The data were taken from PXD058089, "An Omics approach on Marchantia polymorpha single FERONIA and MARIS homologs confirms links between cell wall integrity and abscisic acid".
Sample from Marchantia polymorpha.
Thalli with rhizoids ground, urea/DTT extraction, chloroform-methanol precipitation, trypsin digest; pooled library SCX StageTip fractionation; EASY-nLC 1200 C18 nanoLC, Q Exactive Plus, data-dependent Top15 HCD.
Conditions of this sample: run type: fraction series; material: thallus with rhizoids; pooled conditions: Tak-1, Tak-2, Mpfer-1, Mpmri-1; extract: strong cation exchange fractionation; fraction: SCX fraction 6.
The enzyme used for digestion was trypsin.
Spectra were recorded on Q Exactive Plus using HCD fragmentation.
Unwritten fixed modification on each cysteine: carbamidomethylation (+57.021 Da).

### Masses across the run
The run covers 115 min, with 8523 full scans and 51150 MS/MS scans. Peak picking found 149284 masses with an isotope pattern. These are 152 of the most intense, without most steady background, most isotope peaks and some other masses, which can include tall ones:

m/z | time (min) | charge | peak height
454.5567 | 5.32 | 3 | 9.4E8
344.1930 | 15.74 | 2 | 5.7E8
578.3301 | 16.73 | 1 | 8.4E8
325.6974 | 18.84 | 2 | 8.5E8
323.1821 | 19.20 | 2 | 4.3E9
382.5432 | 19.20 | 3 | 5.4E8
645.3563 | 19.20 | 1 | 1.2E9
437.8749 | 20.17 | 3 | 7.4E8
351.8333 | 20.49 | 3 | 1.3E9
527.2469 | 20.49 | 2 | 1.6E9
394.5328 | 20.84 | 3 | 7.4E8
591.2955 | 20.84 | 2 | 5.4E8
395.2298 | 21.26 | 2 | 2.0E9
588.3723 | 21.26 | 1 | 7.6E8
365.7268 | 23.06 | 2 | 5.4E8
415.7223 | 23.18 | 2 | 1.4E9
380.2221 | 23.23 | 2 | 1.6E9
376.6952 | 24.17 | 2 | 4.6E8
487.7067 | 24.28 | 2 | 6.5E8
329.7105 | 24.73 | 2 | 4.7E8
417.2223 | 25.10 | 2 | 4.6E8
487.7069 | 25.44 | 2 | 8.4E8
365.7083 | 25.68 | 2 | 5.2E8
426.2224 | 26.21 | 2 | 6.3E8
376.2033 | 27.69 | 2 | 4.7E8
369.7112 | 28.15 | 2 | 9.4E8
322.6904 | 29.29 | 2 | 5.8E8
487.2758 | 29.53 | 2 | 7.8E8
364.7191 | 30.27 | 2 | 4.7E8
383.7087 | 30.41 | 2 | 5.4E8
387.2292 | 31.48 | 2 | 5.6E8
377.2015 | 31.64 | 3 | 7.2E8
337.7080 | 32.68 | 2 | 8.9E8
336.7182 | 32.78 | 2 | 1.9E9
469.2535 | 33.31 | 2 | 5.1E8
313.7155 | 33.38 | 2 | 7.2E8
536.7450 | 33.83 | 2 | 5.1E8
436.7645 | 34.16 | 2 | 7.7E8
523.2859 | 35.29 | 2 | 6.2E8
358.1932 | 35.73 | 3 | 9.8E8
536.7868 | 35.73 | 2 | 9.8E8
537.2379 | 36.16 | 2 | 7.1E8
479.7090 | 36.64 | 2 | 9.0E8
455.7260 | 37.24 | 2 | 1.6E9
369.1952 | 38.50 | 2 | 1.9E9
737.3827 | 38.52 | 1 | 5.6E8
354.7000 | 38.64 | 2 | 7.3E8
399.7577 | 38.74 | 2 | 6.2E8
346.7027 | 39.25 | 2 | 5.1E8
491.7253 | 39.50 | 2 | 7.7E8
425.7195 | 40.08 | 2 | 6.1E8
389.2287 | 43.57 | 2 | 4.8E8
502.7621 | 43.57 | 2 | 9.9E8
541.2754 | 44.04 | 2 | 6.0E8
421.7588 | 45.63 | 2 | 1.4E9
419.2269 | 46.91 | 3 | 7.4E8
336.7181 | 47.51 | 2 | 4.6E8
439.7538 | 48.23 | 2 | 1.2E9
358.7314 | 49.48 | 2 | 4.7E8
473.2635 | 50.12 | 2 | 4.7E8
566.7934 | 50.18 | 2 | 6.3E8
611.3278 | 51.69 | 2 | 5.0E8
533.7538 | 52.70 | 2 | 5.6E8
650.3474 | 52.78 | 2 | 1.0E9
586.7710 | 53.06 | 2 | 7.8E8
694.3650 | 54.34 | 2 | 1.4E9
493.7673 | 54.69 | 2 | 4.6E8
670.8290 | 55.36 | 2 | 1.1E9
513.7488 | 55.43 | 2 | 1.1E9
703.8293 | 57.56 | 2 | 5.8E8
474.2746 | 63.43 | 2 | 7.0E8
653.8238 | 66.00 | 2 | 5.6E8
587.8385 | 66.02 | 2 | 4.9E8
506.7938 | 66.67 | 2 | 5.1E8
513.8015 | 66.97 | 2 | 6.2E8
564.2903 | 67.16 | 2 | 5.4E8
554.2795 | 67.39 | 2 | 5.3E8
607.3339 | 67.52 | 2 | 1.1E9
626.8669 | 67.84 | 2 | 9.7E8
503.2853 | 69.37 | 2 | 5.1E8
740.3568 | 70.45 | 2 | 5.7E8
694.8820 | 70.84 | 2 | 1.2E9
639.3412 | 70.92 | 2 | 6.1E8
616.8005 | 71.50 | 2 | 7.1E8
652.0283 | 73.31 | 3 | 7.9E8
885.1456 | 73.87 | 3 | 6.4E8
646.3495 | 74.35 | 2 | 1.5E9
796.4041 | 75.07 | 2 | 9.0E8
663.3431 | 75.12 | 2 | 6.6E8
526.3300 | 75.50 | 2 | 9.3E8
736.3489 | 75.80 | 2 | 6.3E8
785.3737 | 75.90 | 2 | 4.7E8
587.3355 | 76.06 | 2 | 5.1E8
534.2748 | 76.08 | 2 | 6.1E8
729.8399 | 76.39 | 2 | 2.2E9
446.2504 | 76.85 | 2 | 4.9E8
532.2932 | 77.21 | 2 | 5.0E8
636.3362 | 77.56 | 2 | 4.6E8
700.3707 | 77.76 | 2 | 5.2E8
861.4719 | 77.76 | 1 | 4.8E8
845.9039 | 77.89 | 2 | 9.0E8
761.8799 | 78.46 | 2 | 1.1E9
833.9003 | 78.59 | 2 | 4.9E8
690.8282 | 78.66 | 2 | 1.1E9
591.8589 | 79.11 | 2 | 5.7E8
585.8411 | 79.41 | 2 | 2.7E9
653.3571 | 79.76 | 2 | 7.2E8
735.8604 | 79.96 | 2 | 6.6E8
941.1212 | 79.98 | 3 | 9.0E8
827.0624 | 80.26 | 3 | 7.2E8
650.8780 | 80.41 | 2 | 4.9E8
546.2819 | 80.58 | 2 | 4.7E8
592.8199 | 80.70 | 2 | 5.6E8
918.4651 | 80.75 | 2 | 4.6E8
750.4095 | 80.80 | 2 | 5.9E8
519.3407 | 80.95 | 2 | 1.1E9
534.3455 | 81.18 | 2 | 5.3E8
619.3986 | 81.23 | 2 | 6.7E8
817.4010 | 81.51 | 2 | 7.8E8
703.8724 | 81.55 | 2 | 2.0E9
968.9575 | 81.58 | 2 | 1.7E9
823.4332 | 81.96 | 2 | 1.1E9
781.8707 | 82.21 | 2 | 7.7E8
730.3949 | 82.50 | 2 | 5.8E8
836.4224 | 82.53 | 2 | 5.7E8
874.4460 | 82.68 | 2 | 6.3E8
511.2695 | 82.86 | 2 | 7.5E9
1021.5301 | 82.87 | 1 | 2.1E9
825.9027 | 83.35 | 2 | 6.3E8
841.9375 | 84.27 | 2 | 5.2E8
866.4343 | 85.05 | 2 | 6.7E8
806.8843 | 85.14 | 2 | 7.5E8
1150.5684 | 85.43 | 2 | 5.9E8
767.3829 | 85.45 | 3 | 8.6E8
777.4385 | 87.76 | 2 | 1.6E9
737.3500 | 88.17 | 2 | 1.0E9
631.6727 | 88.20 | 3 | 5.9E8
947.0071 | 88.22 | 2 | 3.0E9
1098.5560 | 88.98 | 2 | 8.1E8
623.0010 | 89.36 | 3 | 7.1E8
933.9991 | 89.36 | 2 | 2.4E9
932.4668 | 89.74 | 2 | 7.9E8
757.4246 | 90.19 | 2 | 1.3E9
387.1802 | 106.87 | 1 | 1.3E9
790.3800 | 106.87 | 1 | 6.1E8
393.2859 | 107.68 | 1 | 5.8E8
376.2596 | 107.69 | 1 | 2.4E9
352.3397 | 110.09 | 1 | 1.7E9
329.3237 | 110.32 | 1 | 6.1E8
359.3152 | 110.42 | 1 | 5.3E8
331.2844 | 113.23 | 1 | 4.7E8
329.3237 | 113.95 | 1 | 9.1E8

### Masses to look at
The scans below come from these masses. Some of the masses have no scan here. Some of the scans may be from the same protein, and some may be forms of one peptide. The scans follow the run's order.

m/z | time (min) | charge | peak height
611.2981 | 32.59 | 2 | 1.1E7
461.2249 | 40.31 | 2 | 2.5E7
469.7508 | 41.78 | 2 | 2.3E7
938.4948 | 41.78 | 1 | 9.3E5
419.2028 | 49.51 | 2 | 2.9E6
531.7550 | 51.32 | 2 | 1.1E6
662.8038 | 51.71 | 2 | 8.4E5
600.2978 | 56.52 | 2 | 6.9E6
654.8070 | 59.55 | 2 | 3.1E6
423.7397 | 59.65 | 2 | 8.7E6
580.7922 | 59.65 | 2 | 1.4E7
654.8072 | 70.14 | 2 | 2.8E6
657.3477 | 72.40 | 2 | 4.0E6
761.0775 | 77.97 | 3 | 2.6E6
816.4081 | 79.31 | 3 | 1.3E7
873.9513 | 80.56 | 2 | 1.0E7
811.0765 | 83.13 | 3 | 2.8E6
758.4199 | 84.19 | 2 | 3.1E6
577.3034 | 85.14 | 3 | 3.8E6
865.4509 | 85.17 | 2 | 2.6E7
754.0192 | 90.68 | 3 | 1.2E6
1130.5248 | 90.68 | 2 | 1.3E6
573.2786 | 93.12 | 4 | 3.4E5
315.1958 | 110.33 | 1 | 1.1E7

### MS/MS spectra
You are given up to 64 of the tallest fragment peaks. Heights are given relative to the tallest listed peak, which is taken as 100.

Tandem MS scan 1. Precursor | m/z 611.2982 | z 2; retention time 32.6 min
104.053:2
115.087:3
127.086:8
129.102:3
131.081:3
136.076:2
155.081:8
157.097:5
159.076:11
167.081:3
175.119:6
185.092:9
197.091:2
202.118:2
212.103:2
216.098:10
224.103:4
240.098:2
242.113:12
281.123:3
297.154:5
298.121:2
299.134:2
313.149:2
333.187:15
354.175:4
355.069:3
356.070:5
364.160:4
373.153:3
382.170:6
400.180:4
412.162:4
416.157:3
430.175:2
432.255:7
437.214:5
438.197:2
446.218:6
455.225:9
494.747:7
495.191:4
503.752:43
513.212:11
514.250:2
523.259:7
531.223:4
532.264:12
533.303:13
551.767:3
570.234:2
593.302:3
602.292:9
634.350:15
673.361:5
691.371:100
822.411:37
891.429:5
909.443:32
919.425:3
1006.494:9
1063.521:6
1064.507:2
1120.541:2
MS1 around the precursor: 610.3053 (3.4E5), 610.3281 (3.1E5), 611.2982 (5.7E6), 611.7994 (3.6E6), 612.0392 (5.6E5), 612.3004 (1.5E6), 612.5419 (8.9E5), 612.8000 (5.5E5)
What each peak is:
* 175.119 = y1
* 333.187 = y3
* 432.255 = y4
* 533.303 = y5
* 634.350 = y6
* 691.371 = y7
* 822.411 = y8
* 909.443 = y9
* 455.225 = y9++
* 1006.494 = y10
* 503.752 = y10++
* 1063.521 = y11
* 532.264 = y11++
* 1120.541 = y12
* 159.076 = b2
* 216.098 = b3
* 313.149 = b4
* 400.180 = b5
* 531.223 = b6
* 673.361 = y7-H2O
* 891.429 = y9-H2O
* 446.218 = y9-H2O++
* 494.747 = y10-H2O++
* 523.259 = y11-H2O++
* 551.767 = y12-H2O++
* 382.170 = b5-H2O
* 513.212 = b6-H2O
* 570.234 = b7-H2O
* 131.081 = a2
* 602.292 = precursor-H2O++
* 127.086 = int(GP-CO)
* 129.102 = int(VG-CO)
* 155.081 = int(GP)
* 157.097 = int(VG)
* 167.081 = int(PS-H2O)
* 185.092 = int(PS)
* 212.103 = int(GGP)
* 224.103 = int(GPS-H2O)
* 242.113 = int(GPS)
* 299.134 = int(GGPS)
* 373.153 = int(GPSM)
* 104.053 = imm M
Best match: TGGPSMGTTVGTR [99%]
Protein: NAD-dependent epimerase/dehydratase domain-containing protein (AXG93_392s1180, A0A176WRN6)

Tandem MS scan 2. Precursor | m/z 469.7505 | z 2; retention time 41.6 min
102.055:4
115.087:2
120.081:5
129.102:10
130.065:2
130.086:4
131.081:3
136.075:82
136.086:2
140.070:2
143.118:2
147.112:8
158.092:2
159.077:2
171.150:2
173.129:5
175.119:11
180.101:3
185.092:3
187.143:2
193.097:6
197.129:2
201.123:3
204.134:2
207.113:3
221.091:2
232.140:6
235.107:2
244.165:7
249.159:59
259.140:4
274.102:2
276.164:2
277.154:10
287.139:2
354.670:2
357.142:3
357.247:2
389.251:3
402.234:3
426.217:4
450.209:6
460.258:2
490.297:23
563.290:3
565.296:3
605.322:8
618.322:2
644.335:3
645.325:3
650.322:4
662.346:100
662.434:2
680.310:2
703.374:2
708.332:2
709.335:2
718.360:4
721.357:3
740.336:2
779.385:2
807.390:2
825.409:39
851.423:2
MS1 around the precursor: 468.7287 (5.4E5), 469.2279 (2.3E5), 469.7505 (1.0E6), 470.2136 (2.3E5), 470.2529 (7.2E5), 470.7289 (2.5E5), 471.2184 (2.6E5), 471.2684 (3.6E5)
What each peak is:
* 175.119 = y1
* 276.164 = y2
* 389.251 = y3
* 490.297 = y4
* 605.322 = y5
* 662.346 = y6
* 825.409 = y7
* 277.154 = b2
* 158.092 = y1-NH3
* 644.335 = y6-H2O
* 807.390 = y7-H2O
* 259.140 = b2-H2O
* 645.325 = b6-H2O
* 249.159 = a2
* 193.097 = int(YG-CO)
* 221.091 = int(YG)
* 274.102 = int(GDT)
* 136.075 = imm Y
Best match: LYGDTLTR [99%]
Protein: Uncharacterized protein (AXG93_939s1130, A0A176VP60)

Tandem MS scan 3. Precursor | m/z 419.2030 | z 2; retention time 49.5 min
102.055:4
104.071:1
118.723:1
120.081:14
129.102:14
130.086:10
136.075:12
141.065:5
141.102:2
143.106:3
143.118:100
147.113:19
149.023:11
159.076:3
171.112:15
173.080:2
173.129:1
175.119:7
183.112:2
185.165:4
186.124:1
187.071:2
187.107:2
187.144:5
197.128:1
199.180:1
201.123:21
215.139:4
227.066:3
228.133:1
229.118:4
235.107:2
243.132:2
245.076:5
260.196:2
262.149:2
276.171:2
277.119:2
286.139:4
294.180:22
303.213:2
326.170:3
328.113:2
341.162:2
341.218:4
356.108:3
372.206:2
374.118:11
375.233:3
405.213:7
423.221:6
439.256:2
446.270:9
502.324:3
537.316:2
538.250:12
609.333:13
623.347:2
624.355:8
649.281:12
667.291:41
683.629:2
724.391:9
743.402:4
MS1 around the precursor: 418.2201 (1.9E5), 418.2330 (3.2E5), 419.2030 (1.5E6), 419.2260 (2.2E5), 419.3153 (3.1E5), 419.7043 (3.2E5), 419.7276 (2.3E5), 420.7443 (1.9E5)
What each peak is:
* 147.113 = y1
* 294.180 = y2
* 423.221 = y3
* 538.250 = y4
* 667.291 = y5
* 171.112 = b2
* 129.102 = y1-H2O
* 130.086 = y1-NH3
* 276.171 = y2-H2O
* 405.213 = y3-H2O
* 649.281 = y5-H2O
* 143.118 = a2
* 215.139 = int(LE-CO)
* 227.066 = int(ED-H2O)
* 243.132 = int(LE)
* 245.076 = int(ED)
* 277.119 = int(EF)
* 356.108 = int(EDE-H2O)
* 374.118 = int(EDE)
* 102.055 = imm E
* 120.081 = imm F
Best match: GLEDEFK [90%]
Protein: NAD-dependent epimerase/dehydratase domain-containing protein (AXG93_392s1180, A0A176WRN6)

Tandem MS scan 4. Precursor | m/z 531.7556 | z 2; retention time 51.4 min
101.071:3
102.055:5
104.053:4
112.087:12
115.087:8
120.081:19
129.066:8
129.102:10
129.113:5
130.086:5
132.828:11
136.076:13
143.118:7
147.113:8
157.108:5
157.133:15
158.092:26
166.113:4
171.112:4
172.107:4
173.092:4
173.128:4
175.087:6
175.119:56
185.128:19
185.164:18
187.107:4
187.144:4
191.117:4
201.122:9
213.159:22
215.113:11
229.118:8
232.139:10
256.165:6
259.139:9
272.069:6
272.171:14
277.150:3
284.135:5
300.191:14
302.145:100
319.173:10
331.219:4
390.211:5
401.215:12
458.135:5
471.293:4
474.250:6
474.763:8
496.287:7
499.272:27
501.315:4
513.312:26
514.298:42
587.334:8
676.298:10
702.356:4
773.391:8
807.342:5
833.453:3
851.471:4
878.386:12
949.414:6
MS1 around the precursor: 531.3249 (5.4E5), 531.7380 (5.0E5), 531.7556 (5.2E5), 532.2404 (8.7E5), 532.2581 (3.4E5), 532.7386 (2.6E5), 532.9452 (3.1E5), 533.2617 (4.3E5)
What each peak is:
* 147.113 = y1
* 390.211 = y3
* 676.298 = y6
* 807.342 = y7
* 878.386 = y8
* 949.414 = y9
* 185.128 = b2
* 256.165 = b3
* 129.102 = y1-H2O
* 130.086 = y1-NH3
* 187.107 = y2-NH3
* 157.133 = a2
* 104.053 = imm M
Best match: LAAMGNDWGK [90%]
Protein: Uncharacterized protein (AXG93_939s1130, A0A176VP60)

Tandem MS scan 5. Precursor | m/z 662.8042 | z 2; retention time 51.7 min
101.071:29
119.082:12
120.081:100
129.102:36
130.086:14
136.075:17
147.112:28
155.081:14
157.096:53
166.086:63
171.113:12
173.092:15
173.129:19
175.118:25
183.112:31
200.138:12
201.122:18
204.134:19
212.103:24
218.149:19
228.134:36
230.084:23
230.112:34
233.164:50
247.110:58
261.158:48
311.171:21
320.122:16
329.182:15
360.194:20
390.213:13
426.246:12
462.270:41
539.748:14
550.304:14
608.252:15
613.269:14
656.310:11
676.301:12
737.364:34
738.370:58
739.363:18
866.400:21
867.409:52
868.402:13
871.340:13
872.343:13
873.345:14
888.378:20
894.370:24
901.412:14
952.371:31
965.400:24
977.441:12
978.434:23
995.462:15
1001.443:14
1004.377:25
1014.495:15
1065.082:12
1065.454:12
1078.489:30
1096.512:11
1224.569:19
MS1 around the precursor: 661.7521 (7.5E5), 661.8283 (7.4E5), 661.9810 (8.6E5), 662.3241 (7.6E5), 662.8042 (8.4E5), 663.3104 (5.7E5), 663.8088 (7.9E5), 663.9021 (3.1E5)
Compared with scan 4, this peptide measures about 262.10 Da heavier. Shared peaks include scan 4's y1, y3 and y6.
What each peak is:
* 147.112 = y1
* 204.134 = y2
* 390.213 = y3
* 676.301 = y6
* 894.370 = y8
* 965.400 = y9
* 1078.489 = y10
* 539.748 = y10++
* 613.269 = y11++
* 247.110 = b2
* 360.194 = b3
* 129.102 = y1-H2O
* 130.086 = y1-NH3
* 901.412 = y9-CH4SO
* 1014.495 = y10-CH4SO
* 183.112 = b2-CH4SO
Best match: VM(ox)LAAM(ox)GNDWGK [99%]
Protein: Uncharacterized protein (AXG93_939s1130, A0A176VP60)

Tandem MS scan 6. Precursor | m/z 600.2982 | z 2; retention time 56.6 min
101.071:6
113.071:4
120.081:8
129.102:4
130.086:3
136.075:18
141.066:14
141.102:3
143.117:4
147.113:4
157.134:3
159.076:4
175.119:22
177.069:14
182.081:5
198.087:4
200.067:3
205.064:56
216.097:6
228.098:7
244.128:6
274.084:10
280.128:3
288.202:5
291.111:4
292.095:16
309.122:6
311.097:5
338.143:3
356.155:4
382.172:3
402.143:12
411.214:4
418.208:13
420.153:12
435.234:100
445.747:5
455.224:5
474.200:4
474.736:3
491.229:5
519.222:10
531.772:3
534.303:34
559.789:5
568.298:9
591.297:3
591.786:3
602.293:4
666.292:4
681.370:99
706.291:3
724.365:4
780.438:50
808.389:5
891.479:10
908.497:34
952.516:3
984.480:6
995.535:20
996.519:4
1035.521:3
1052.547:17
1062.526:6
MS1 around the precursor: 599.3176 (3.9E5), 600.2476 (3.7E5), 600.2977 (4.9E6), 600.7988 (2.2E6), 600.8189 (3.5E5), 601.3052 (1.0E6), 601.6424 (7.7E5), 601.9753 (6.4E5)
What each peak is:
* 175.119 = y1
* 435.234 = y3
* 534.303 = y4
* 681.370 = y5
* 780.438 = y6
* 908.497 = y7
* 995.535 = y8
* 1052.547 = y9
* 205.064 = b2
* 292.095 = b3
* 420.153 = b4
* 519.222 = b5
* 666.292 = b6
* 418.208 = y3-NH3
* 891.479 = y7-NH3
* 1035.521 = y9-NH3
* 141.066 = b2-CH4SO
* 228.098 = b3-CH4SO
* 274.084 = b3-H2O
* 356.155 = b4-CH4SO
* 402.143 = b4-H2O
* 455.224 = b5-CH4SO
* 602.293 = b6-CH4SO
* 177.069 = a2
* 491.229 = a5
* 568.298 = precursor-CH4SO++
* 591.297 = precursor-H2O++
* 591.786 = precursor-NH3++
* 198.087 = int(SQ-H2O)
* 216.097 = int(SQ)
* 101.071 = imm Q
* 120.081 = imm F
* 136.075 = imm Y
Best match: M(ox)GSQVFVPYR [99%]
Protein: NAD-dependent epimerase/dehydratase domain-containing protein (AXG93_392s1180, A0A176WRN6)

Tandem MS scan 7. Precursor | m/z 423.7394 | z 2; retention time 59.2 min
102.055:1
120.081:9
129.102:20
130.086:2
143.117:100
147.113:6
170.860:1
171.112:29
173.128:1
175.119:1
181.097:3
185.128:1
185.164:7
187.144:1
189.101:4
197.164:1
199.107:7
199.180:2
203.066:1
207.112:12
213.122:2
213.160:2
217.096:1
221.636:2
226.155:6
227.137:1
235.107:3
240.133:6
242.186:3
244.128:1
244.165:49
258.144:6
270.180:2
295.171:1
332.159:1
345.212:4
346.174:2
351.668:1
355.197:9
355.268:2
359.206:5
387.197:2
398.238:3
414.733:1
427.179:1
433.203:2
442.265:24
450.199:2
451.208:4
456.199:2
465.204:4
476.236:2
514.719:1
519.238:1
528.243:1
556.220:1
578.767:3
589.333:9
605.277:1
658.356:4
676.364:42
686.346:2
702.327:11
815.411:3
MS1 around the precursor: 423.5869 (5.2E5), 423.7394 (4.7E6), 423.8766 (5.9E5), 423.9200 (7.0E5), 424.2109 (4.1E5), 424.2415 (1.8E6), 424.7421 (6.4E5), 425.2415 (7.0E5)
What each peak is:
* 147.113 = y1
* 244.165 = y2
* 345.212 = y3
* 442.265 = y4
* 221.636 = y4++
* 589.333 = y5
* 295.171 = y5++
* 676.364 = y6
* 171.112 = b2
* 258.144 = b3
* 129.102 = y1-H2O
* 130.086 = y1-NH3
* 226.155 = y2-H2O
* 227.137 = y2-NH3
* 213.122 = y4-NH3++
* 658.356 = y6-H2O
* 240.133 = b3-H2O
* 387.197 = b4-H2O
* 143.117 = a2
* 414.733 = precursor-H2O++
* 181.097 = int(PT-H2O)
* 199.107 = int(PT)
* 207.112 = int(SF-CO)
* 217.096 = int(SF-H2O)
* 235.107 = int(SF)
* 332.159 = int(SFP)
* 346.174 = int(FPT)
* 120.081 = imm F
Best match: GLSFPTPK [99%]
Protein: NAD-dependent epimerase/dehydratase domain-containing protein (AXG93_392s1180, A0A176WRN6)

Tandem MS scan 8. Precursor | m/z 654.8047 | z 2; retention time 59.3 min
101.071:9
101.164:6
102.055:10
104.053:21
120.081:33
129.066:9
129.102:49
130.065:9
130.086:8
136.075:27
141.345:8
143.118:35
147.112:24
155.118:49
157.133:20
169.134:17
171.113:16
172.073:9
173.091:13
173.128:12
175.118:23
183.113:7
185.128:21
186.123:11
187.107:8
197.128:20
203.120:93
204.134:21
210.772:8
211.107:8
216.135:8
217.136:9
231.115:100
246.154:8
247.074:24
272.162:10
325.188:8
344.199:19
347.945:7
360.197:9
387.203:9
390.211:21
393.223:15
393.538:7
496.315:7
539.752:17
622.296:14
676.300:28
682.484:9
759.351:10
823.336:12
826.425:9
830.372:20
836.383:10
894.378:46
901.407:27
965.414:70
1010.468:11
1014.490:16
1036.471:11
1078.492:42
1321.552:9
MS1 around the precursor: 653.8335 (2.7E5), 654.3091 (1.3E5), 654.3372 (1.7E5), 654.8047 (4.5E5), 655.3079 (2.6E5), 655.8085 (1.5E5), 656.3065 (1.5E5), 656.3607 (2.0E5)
Relative to scan 5, this peptide measures about 16.00 Da lighter. Shared peaks include that scan's y1, y2, y3, y6, y8, y9, y10 and y10++. Moved by the same mass: that scan's b2 to 231.115, b3 to 344.199.
What each peak is:
* 147.112 = y1
* 204.134 = y2
* 390.211 = y3
* 676.300 = y6
* 823.336 = y7
* 894.378 = y8
* 965.414 = y9
* 1078.492 = y10
* 539.752 = y10++
* 231.115 = b2
* 344.199 = b3
* 129.102 = y1-H2O
* 130.086 = y1-NH3
* 186.123 = y2-H2O
* 187.107 = y2-NH3
* 830.372 = y8-CH4SO
* 901.407 = y9-CH4SO
* 1014.490 = y10-CH4SO
* 203.120 = a2
* 157.133 = int(LA-CO)
* 172.073 = int(GN)
* 185.128 = int(LA)
* 387.203 = int(MLAA)
* 104.053 = imm M
Best match: VMLAAM(ox)GNDWGK [99%]
Protein: Uncharacterized protein (AXG93_939s1130, A0A176VP60)

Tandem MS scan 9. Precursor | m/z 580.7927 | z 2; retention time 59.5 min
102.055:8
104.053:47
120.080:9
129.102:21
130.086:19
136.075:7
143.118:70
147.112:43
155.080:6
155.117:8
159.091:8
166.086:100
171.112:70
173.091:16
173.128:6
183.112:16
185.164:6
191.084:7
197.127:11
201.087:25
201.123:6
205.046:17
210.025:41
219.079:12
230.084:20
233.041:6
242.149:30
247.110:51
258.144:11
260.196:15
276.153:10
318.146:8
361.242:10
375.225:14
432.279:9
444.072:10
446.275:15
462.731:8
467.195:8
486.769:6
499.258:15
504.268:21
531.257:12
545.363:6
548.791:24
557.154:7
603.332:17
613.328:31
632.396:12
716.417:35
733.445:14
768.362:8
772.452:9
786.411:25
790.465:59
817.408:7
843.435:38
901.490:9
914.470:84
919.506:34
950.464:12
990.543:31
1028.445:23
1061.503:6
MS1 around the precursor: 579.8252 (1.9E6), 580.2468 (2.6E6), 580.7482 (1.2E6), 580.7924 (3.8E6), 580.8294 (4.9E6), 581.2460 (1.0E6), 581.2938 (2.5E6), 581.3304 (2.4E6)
What each peak is:
* 147.112 = y1
* 260.196 = y2
* 446.275 = y3
* 786.411 = y6
* 843.435 = y7
* 914.470 = y8
* 1061.503 = y9
* 531.257 = y9++
* 247.110 = b2
* 318.146 = b3
* 129.102 = y1-H2O
* 130.086 = y1-NH3
* 499.258 = y9-CH4SO++
* 183.112 = b2-CH4SO
* 950.464 = b9-CH4SO
* 548.791 = precursor-CH4SO++
* 102.055 = imm E
* 104.053 = imm M
* 159.091 = imm W
Best match: VM(ox)AGPNEWLK [99%]
Protein: NAD-dependent epimerase/dehydratase domain-containing protein (AXG93_392s1180, A0A176WRN6)
Probable second peptide in the scan: GLAEGTSLATIK (2+, m/z 580.83): b2 171.112, b3 242.149, y3 361.242, y4 432.279, y5 545.363, y6 632.396, y7 733.445, y8 790.465, y9 919.506, y10 990.543

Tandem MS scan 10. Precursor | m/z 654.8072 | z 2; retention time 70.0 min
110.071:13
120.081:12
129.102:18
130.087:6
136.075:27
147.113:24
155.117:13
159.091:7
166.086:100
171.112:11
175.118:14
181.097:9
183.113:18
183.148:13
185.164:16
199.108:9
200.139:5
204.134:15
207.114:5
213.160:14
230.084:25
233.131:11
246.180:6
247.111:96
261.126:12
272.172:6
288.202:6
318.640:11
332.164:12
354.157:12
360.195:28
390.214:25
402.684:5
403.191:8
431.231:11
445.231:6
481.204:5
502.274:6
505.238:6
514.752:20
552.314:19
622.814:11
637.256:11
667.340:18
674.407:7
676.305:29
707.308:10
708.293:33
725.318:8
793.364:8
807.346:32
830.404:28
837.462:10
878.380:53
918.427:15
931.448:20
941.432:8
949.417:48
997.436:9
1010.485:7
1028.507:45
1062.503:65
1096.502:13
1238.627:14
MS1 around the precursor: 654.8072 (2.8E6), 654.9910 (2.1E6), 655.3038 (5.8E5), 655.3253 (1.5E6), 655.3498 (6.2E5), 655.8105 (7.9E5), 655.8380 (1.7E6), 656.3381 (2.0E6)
Same precursor as scan 8, but 11 min later. A modification may sit on another residue here, which would move the fragments between the two sites. The peaks in common include that scan's y1, y2, y3 and y6.
What each peak is:
* 147.113 = y1
* 204.134 = y2
* 390.214 = y3
* 505.238 = y4
* 676.305 = y6
* 807.346 = y7
* 878.380 = y8
* 949.417 = y9
* 1062.503 = y10
* 247.111 = b2
* 360.195 = b3
* 431.231 = b4
* 502.274 = b5
* 129.102 = y1-H2O
* 130.087 = y1-NH3
* 183.113 = b2-CH4SO
* 332.164 = int(M(ox)LA)
* 159.091 = imm W
Best match: VM(ox)LAAMGNDWGK [99%]
Protein: Uncharacterized protein (AXG93_939s1130, A0A176VP60)

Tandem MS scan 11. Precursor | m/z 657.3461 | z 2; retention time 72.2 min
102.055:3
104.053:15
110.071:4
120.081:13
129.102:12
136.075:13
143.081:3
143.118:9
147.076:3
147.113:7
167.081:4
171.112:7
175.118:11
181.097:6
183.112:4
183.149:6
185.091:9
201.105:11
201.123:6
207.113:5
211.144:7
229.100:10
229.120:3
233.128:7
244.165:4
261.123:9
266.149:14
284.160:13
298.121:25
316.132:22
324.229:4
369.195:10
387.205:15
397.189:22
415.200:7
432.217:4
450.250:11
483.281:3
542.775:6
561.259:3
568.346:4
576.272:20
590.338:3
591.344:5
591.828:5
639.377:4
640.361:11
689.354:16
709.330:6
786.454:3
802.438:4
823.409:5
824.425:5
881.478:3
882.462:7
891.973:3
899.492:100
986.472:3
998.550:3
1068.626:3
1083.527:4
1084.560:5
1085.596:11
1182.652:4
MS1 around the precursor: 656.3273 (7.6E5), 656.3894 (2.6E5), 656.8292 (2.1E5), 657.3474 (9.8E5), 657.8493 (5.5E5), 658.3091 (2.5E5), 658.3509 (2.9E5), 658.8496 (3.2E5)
What each peak is:
* 147.113 = y1
* 432.217 = y4
* 576.272 = y6
* 689.354 = y7
* 802.438 = y8
* 899.492 = y9
* 450.250 = y9++
* 1085.596 = y11
* 1182.652 = y12
* 591.828 = y12++
* 229.100 = b2
* 316.132 = b3
* 415.200 = b4
* 129.102 = y1-H2O
* 881.478 = y9-H2O
* 298.121 = b3-H2O
* 397.189 = b4-H2O
* 201.105 = a2
* 387.205 = a4
* 143.118 = int(IG-CO)
* 167.081 = int(PS-H2O)
* 171.112 = int(IG)
* 183.149 = int(PI-CO)
* 185.091 = int(PS)
* 211.144 = int(PI)
* 266.149 = int(PSV-H2O)
* 284.160 = int(PSV)
* 324.229 = int(PII)
* 104.053 = imm M
Best match: MPSVPIIGSGNNK [99%]
Protein: NAD-dependent epimerase/dehydratase domain-containing protein (AXG93_392s1180, A0A176WRN6)

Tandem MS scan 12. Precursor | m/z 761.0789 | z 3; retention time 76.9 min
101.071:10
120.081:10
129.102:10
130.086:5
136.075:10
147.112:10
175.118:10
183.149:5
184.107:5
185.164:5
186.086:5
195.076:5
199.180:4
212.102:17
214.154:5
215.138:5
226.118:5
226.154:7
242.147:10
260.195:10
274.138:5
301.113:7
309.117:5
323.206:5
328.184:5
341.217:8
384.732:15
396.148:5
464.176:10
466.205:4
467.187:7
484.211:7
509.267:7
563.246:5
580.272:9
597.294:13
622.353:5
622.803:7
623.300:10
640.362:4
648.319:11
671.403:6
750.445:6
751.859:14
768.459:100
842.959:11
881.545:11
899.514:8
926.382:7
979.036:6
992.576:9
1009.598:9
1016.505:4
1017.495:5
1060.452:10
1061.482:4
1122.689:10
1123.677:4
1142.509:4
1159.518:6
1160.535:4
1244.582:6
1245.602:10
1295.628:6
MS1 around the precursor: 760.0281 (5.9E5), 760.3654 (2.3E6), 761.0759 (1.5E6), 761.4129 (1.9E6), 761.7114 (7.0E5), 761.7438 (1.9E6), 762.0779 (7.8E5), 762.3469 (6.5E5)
What each peak is:
* 147.112 = y1
* 260.195 = y2
* 671.403 = y6
* 768.459 = y7
* 384.732 = y7++
* 881.545 = y8
* 1009.598 = y9
* 1122.689 = y10
* 842.959 = y15++
* 899.514 = y16++
* 212.102 = b2
* 484.211 = b5
* 597.294 = b6
* 1060.452 = b10
* 1159.518 = b11
* 129.102 = y1-H2O
* 130.086 = y1-NH3
* 750.445 = y7-H2O
* 992.576 = y9-NH3
* 195.076 = b2-NH3
* 309.117 = b3-NH3
* 396.148 = b4-NH3
* 466.205 = b5-H2O
* 467.187 = b5-NH3
* 580.272 = b6-NH3
* 1142.509 = b11-NH3
* 184.107 = a2
* 186.086 = int(GQ)
* 214.154 = int(IQ-CO)
* 226.154 = int(PK)
* 242.147 = int(IQ)
* 301.113 = int(GQD)
* 323.206 = int(PPK)
* 328.184 = int(DVI)
* 341.217 = int(VIQ)
* 464.176 = int(YGQD)
* 509.267 = int(PPKGE)
* 622.353 = int(PPKGEL)
* 101.071 = imm Q
* 136.075 = imm Y
Best match: NPNSAIYGQDVIQIPPKGELK [99%]
Protein: Uncharacterized protein (AXG93_939s1130, A0A176VP60)

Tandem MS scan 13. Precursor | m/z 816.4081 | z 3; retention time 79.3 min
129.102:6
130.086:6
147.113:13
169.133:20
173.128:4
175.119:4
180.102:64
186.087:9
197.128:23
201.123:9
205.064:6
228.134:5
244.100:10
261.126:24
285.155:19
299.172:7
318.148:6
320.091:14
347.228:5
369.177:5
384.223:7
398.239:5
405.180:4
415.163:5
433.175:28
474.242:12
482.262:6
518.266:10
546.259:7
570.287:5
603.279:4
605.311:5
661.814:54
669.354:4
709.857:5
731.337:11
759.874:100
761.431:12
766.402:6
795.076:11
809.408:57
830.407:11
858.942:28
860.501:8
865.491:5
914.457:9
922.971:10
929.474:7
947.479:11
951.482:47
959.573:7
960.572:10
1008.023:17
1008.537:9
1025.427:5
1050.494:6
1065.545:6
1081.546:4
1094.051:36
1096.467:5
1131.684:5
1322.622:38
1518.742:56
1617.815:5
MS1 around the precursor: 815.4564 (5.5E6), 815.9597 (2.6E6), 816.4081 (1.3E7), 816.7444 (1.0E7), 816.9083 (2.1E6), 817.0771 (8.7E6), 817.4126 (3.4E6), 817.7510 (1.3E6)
What each peak is:
* 147.113 = y1
* 347.228 = y3
* 605.311 = y5
* 947.479 = y8
* 474.242 = y8++
* 1322.622 = y11
* 661.814 = y11++
* 1518.742 = y13
* 759.874 = y13++
* 1617.815 = y14
* 809.408 = y14++
* 858.942 = y15++
* 922.971 = y16++
* 951.482 = y17++
* 1008.023 = y18++
* 1065.545 = y19++
* 1094.051 = y20++
* 261.126 = b2
* 318.148 = b3
* 433.175 = b4
* 546.259 = b5
* 603.279 = b6
* 731.337 = b7
* 830.407 = b8
* 929.474 = b9
* 129.102 = y1-H2O
* 130.086 = y1-NH3
* 914.457 = y16-NH3++
* 197.128 = b2-CH4SO
* 369.177 = b4-CH4SO
* 415.163 = b4-H2O
* 482.262 = b5-CH4SO
* 405.180 = a4
* 518.266 = a5
* 795.076 = precursor-CH4SO+++
* 173.128 = int(SI-CO)
* 186.087 = int(GQ)
* 201.123 = int(SI)
* 205.064 = int(M(ox)G)
* 228.134 = int(QV)
* 285.155 = int(GQV)
* 299.172 = int(LGQ)
* 320.091 = int(M(ox)GD)
* 384.223 = int(GQVV)
* 398.239 = int(LGQV)
Best match: LM(ox)GDLGQVVPVPYDARDEESIK [99%]
Protein: NAD-dependent epimerase/dehydratase domain-containing protein (AXG93_392s1180, A0A176WRN6)

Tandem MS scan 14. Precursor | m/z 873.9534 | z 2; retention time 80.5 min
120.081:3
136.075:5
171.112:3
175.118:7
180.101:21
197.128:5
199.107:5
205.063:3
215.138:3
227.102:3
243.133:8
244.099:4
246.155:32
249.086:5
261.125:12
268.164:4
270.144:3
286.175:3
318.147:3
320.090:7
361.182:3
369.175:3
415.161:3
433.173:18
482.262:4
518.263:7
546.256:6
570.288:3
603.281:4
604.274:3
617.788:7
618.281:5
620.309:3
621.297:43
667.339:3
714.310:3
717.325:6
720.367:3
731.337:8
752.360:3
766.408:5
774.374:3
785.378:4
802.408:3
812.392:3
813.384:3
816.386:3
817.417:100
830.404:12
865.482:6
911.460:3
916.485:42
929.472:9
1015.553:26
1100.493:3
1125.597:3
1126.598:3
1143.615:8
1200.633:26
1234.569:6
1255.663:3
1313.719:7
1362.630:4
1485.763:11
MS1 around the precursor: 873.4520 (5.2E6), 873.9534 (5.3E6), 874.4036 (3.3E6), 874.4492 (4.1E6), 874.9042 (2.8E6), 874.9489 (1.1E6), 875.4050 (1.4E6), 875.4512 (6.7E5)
What each peak is:
* 175.118 = y1
* 246.155 = y2
* 361.182 = y3
* 621.297 = y5
* 720.367 = y6
* 817.417 = y7
* 916.485 = y8
* 1015.553 = y9
* 1143.615 = y10
* 1200.633 = y11
* 1313.719 = y12
* 1485.763 = y14
* 261.125 = b2
* 318.147 = b3
* 433.173 = b4
* 546.256 = b5
* 603.281 = b6
* 731.337 = b7
* 830.404 = b8
* 929.472 = b9
* 1125.597 = b11
* 604.274 = y5-NH3
* 197.128 = b2-CH4SO
* 369.175 = b4-CH4SO
* 415.161 = b4-H2O
* 482.262 = b5-CH4SO
* 667.339 = b7-CH4SO
* 714.310 = b7-NH3
* 766.408 = b8-CH4SO
* 812.392 = b8-H2O
* 813.384 = b8-NH3
* 911.460 = b9-H2O
* 518.263 = a5
* 802.408 = a8
* 171.112 = int(LG)
* 205.063 = int(M(ox)G)
* 320.090 = int(M(ox)GD)
* 136.075 = imm Y
* 1126.598 = b11 iso1
Best match: LM(ox)GDLGQVVPVPYDAR via the M+1 peak [99%]
Protein: NAD-dependent epimerase/dehydratase domain-containing protein (AXG93_392s1180, A0A176WRN6)

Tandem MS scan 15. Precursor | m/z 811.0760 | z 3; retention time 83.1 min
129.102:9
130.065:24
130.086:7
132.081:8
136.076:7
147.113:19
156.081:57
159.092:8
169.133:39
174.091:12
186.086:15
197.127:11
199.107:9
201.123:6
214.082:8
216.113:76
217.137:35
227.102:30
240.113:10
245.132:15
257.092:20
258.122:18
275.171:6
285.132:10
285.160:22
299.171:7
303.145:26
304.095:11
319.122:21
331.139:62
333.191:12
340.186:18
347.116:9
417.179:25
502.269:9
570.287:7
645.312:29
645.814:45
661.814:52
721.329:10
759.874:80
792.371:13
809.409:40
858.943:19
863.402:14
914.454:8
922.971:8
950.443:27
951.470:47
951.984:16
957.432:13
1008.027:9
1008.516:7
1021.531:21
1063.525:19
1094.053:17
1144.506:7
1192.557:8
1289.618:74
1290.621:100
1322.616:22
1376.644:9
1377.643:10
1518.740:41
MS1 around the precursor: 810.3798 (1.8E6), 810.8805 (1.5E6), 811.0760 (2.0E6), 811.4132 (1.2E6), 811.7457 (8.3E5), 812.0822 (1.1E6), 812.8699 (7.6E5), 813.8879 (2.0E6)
Against scan 13, this peptide measures about 16.00 Da lighter. Recurring here: that scan's y11++, y13, y13++, y14++, y15++, y16++, y18++ and y20++. Shifted by that mass: that scan's b2 to 245.132, b4 to 417.179.
What each peak is:
* 147.113 = y1
* 1322.616 = y11
* 661.814 = y11++
* 1518.740 = y13
* 759.874 = y13++
* 809.409 = y14++
* 858.943 = y15++
* 922.971 = y16++
* 1008.027 = y18++
* 1094.053 = y20++
* 245.132 = b2
* 417.179 = b4
* 129.102 = y1-H2O
* 130.086 = y1-NH3
* 914.454 = y16-NH3++
* 217.137 = a2
* 299.171 = int(LGQ)
* 304.095 = int(MGD)
* 136.076 = imm Y
Best match: LMGDLGQVVPVPYDARDEESIK [90%]
Protein: NAD-dependent epimerase/dehydratase domain-containing protein (AXG93_392s1180, A0A176WRN6)

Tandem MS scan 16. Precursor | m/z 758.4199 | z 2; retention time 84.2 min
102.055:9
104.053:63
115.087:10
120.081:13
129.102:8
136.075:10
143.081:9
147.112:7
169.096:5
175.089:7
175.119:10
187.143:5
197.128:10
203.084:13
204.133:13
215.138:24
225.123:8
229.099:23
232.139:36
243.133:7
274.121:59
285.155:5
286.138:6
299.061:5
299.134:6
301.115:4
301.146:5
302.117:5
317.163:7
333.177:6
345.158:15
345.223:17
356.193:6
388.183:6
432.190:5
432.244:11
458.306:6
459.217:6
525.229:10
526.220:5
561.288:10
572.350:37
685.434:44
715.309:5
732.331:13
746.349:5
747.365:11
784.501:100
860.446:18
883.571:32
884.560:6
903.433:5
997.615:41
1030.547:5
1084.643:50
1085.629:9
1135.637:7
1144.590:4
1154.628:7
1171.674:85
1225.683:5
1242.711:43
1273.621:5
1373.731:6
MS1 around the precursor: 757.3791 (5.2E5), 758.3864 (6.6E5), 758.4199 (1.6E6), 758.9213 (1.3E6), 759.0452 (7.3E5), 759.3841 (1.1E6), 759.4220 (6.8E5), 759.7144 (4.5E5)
What each peak is:
* 175.119 = y1
* 232.139 = y2
* 345.223 = y3
* 458.306 = y4
* 572.350 = y5
* 685.434 = y6
* 784.501 = y7
* 883.571 = y8
* 997.615 = y9
* 1084.643 = y10
* 1171.674 = y11
* 1242.711 = y12
* 143.081 = b2
* 274.121 = b3
* 345.158 = b4
* 432.190 = b5
* 732.331 = b8
* 1225.683 = y12-NH3
* 715.309 = b8-NH3
* 115.087 = a2
* 317.163 = a4
* 175.089 = int(AM-CO)
* 203.084 = int(AM)
* 388.183 = int(SSNV)
* 104.053 = imm M
Best match: AAMASSNVVINLIGR [99%]
Protein: NAD-dependent epimerase/dehydratase domain-containing protein (AXG93_392s1180, A0A176WRN6)

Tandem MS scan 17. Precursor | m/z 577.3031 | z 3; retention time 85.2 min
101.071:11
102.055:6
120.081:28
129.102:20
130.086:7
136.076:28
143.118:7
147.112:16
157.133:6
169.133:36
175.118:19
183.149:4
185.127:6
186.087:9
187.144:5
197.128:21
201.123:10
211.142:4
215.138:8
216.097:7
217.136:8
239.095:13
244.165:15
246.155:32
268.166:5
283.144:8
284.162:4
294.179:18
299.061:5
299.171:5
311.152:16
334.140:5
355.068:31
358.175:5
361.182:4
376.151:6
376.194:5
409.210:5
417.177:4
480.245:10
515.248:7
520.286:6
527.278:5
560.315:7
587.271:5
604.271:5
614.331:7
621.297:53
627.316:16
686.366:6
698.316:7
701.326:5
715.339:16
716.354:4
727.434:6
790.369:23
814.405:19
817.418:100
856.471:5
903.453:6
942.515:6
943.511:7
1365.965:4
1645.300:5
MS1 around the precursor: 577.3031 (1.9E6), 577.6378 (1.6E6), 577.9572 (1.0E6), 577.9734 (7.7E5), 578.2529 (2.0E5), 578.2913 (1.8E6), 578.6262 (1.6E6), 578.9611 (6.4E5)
Compared with scan 15, the neutral mass is about 701.32 Da lighter. Recurring here: scan 15's b4. Moved by the same mass, divided by the ion's charge: that scan's y11 to 621.297 (y5 here), y11++ to 311.152 (y5++ here), y13 to 817.418 (y7 here), y13++ to 409.210 (y7++ here).
What each peak is:
* 175.118 = y1
* 246.155 = y2
* 361.182 = y3
* 621.297 = y5
* 311.152 = y5++
* 817.418 = y7
* 409.210 = y7++
* 417.177 = b4
* 715.339 = b7
* 814.405 = b8
* 604.271 = y5-NH3
* 698.316 = b7-NH3
* 217.136 = a2
* 169.133 = int(VP-CO)
* 186.087 = int(GQ)
* 197.128 = int(VP)
* 294.179 = int(PVP)
* 299.171 = int(LGQ)
* 376.151 = int(PYD)
* 101.071 = imm Q
* 136.076 = imm Y
Best match: LMGDLGQVVPVPYDAR [99%]
Protein: NAD-dependent epimerase/dehydratase domain-containing protein (AXG93_392s1180, A0A176WRN6)

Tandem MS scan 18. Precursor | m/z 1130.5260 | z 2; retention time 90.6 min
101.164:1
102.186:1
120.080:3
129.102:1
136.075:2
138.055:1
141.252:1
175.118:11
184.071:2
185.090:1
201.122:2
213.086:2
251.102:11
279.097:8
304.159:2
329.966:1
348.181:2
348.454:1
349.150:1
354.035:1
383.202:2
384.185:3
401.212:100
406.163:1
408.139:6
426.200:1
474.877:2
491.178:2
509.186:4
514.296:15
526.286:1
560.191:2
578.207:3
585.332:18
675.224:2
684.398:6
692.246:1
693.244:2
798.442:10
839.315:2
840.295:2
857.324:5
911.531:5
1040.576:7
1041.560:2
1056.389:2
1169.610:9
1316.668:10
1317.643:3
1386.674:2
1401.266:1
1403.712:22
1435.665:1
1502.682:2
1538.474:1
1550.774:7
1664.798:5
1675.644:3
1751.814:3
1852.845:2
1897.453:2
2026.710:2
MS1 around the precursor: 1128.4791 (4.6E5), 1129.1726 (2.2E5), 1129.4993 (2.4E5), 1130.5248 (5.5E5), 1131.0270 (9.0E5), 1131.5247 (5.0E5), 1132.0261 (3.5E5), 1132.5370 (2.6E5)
What each peak is:
* 175.118 = y1
* 304.159 = y2
* 401.212 = y3
* 514.296 = y4
* 585.332 = y5
* 684.398 = y6
* 798.442 = y7
* 911.531 = y8
* 1040.576 = y9
* 1169.610 = y10
* 1316.668 = y11
* 1403.712 = y12
* 1550.774 = y13
* 279.097 = b2
* 408.139 = b3
* 509.186 = b4
* 857.324 = b7
* 383.202 = y3-H2O
* 384.185 = y3-NH3
* 1386.674 = y12-NH3
* 491.178 = b4-H2O
* 578.207 = b5-H2O
* 692.246 = b6-H2O
* 839.315 = b7-H2O
* 840.295 = b7-NH3
* 251.102 = a2
* 349.150 = int(SNF)
* 120.080 = imm F
* 136.075 = imm Y
Best match: DYETSNFSFEELNVAIPER [99%]
Protein: NAD-dependent epimerase/dehydratase domain-containing protein (AXG93_392s1180, A0A176WRN6)

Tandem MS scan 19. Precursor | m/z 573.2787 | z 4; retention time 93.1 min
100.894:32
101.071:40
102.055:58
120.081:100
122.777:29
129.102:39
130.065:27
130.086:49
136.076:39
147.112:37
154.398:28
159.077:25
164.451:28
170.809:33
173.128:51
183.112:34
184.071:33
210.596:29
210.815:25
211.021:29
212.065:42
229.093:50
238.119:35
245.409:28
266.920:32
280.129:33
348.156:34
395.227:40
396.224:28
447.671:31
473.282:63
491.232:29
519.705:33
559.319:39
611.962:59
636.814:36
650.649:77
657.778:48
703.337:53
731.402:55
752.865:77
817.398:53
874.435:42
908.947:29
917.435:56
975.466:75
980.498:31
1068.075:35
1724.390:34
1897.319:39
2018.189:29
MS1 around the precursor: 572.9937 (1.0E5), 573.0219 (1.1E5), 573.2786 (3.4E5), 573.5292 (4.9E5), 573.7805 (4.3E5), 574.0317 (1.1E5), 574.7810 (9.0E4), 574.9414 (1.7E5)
What each peak is:
* 147.112 = y1
* 395.227 = y3
* 703.337 = y12++
* 752.865 = y13++
* 817.398 = y14++
* 917.435 = y16++
* 229.093 = b2
* 129.102 = y1-H2O
* 130.086 = y1-NH3
* 908.947 = y16-NH3++
* 212.065 = b2-NH3
* 396.224 = int(PNAL)
* 102.055 = imm E
* 120.081 = imm F
* 136.076 = imm Y
Best match: NNIDSLEVDYLVSPNALTFK with a calcium ion in place of two protons (+37.947 Da); the site is not settled [40%]
Protein: NAD-dependent epimerase/dehydratase domain-containing protein (AXG93_392s1180, A0A176WRN6), if the peptide is right

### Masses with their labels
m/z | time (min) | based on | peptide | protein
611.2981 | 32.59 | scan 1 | TGGPSMGTTVGTR | NAD-dependent epimerase/dehydratase domain-containing protein (A0A176WRN6)
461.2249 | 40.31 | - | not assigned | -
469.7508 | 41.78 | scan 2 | LYGDTLTR | Uncharacterized protein (A0A176VP60)
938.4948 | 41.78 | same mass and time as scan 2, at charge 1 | LYGDTLTR | Uncharacterized protein (A0A176VP60)
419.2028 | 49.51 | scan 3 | GLEDEFK | NAD-dependent epimerase/dehydratase domain-containing protein (A0A176WRN6)
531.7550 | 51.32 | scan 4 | LAAMGNDWGK | Uncharacterized protein (A0A176VP60)
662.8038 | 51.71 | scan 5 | VM(ox)LAAM(ox)GNDWGK | Uncharacterized protein (A0A176VP60)
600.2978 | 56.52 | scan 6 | M(ox)GSQVFVPYR | NAD-dependent epimerase/dehydratase domain-containing protein (A0A176WRN6)
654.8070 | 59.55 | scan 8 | VMLAAM(ox)GNDWGK | Uncharacterized protein (A0A176VP60)
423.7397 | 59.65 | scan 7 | GLSFPTPK | NAD-dependent epimerase/dehydratase domain-containing protein (A0A176WRN6)
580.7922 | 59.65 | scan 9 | VM(ox)AGPNEWLK | NAD-dependent epimerase/dehydratase domain-containing protein (A0A176WRN6)
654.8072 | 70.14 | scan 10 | VM(ox)LAAMGNDWGK | Uncharacterized protein (A0A176VP60)
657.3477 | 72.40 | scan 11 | MPSVPIIGSGNNK | NAD-dependent epimerase/dehydratase domain-containing protein (A0A176WRN6)
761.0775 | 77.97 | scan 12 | NPNSAIYGQDVIQIPPKGELK | Uncharacterized protein (A0A176VP60)
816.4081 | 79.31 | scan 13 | LM(ox)GDLGQVVPVPYDARDEESIK | NAD-dependent epimerase/dehydratase domain-containing protein (A0A176WRN6)
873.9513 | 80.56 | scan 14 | LM(ox)GDLGQVVPVPYDAR via the M+1 peak | NAD-dependent epimerase/dehydratase domain-containing protein (A0A176WRN6)
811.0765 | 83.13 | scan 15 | LMGDLGQVVPVPYDARDEESIK | NAD-dependent epimerase/dehydratase domain-containing protein (A0A176WRN6)
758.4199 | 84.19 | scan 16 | AAMASSNVVINLIGR | NAD-dependent epimerase/dehydratase domain-containing protein (A0A176WRN6)
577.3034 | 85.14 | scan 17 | LMGDLGQVVPVPYDAR | NAD-dependent epimerase/dehydratase domain-containing protein (A0A176WRN6)
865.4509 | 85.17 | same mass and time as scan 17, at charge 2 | LMGDLGQVVPVPYDAR | NAD-dependent epimerase/dehydratase domain-containing protein (A0A176WRN6)
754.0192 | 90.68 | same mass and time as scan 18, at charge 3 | DYETSNFSFEELNVAIPER | NAD-dependent epimerase/dehydratase domain-containing protein (A0A176WRN6)
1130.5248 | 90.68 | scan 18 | DYETSNFSFEELNVAIPER | NAD-dependent epimerase/dehydratase domain-containing protein (A0A176WRN6)
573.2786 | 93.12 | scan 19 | NNIDSLEVDYLVSPNALTFK, carrying a calcium ion in place of two protons (+37.947 Da) at an undetermined site (only a guess) | NAD-dependent epimerase/dehydratase domain-containing protein (A0A176WRN6), if the peptide is right
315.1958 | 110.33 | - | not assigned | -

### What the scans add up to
- Scans 1, 3, 6, 7, 9, 11, 13, 14, 15, 16, 17 and 18: 10 peptides of NAD-dependent epimerase/dehydratase domain-containing protein (AXG93_392s1180, A0A176WRN6). These scans cover residues 83-99, 103-158, 232-244, 309-326 and 374-386 of its 392 residues. Scan 19 may belong here too.
- Scans 2, 4, 5, 8, 10 and 12: 4 peptides of Uncharacterized protein (AXG93_939s1130, A0A176VP60). These scans cover residues 111-122, 124-131 and 172-192 of its 230 residues.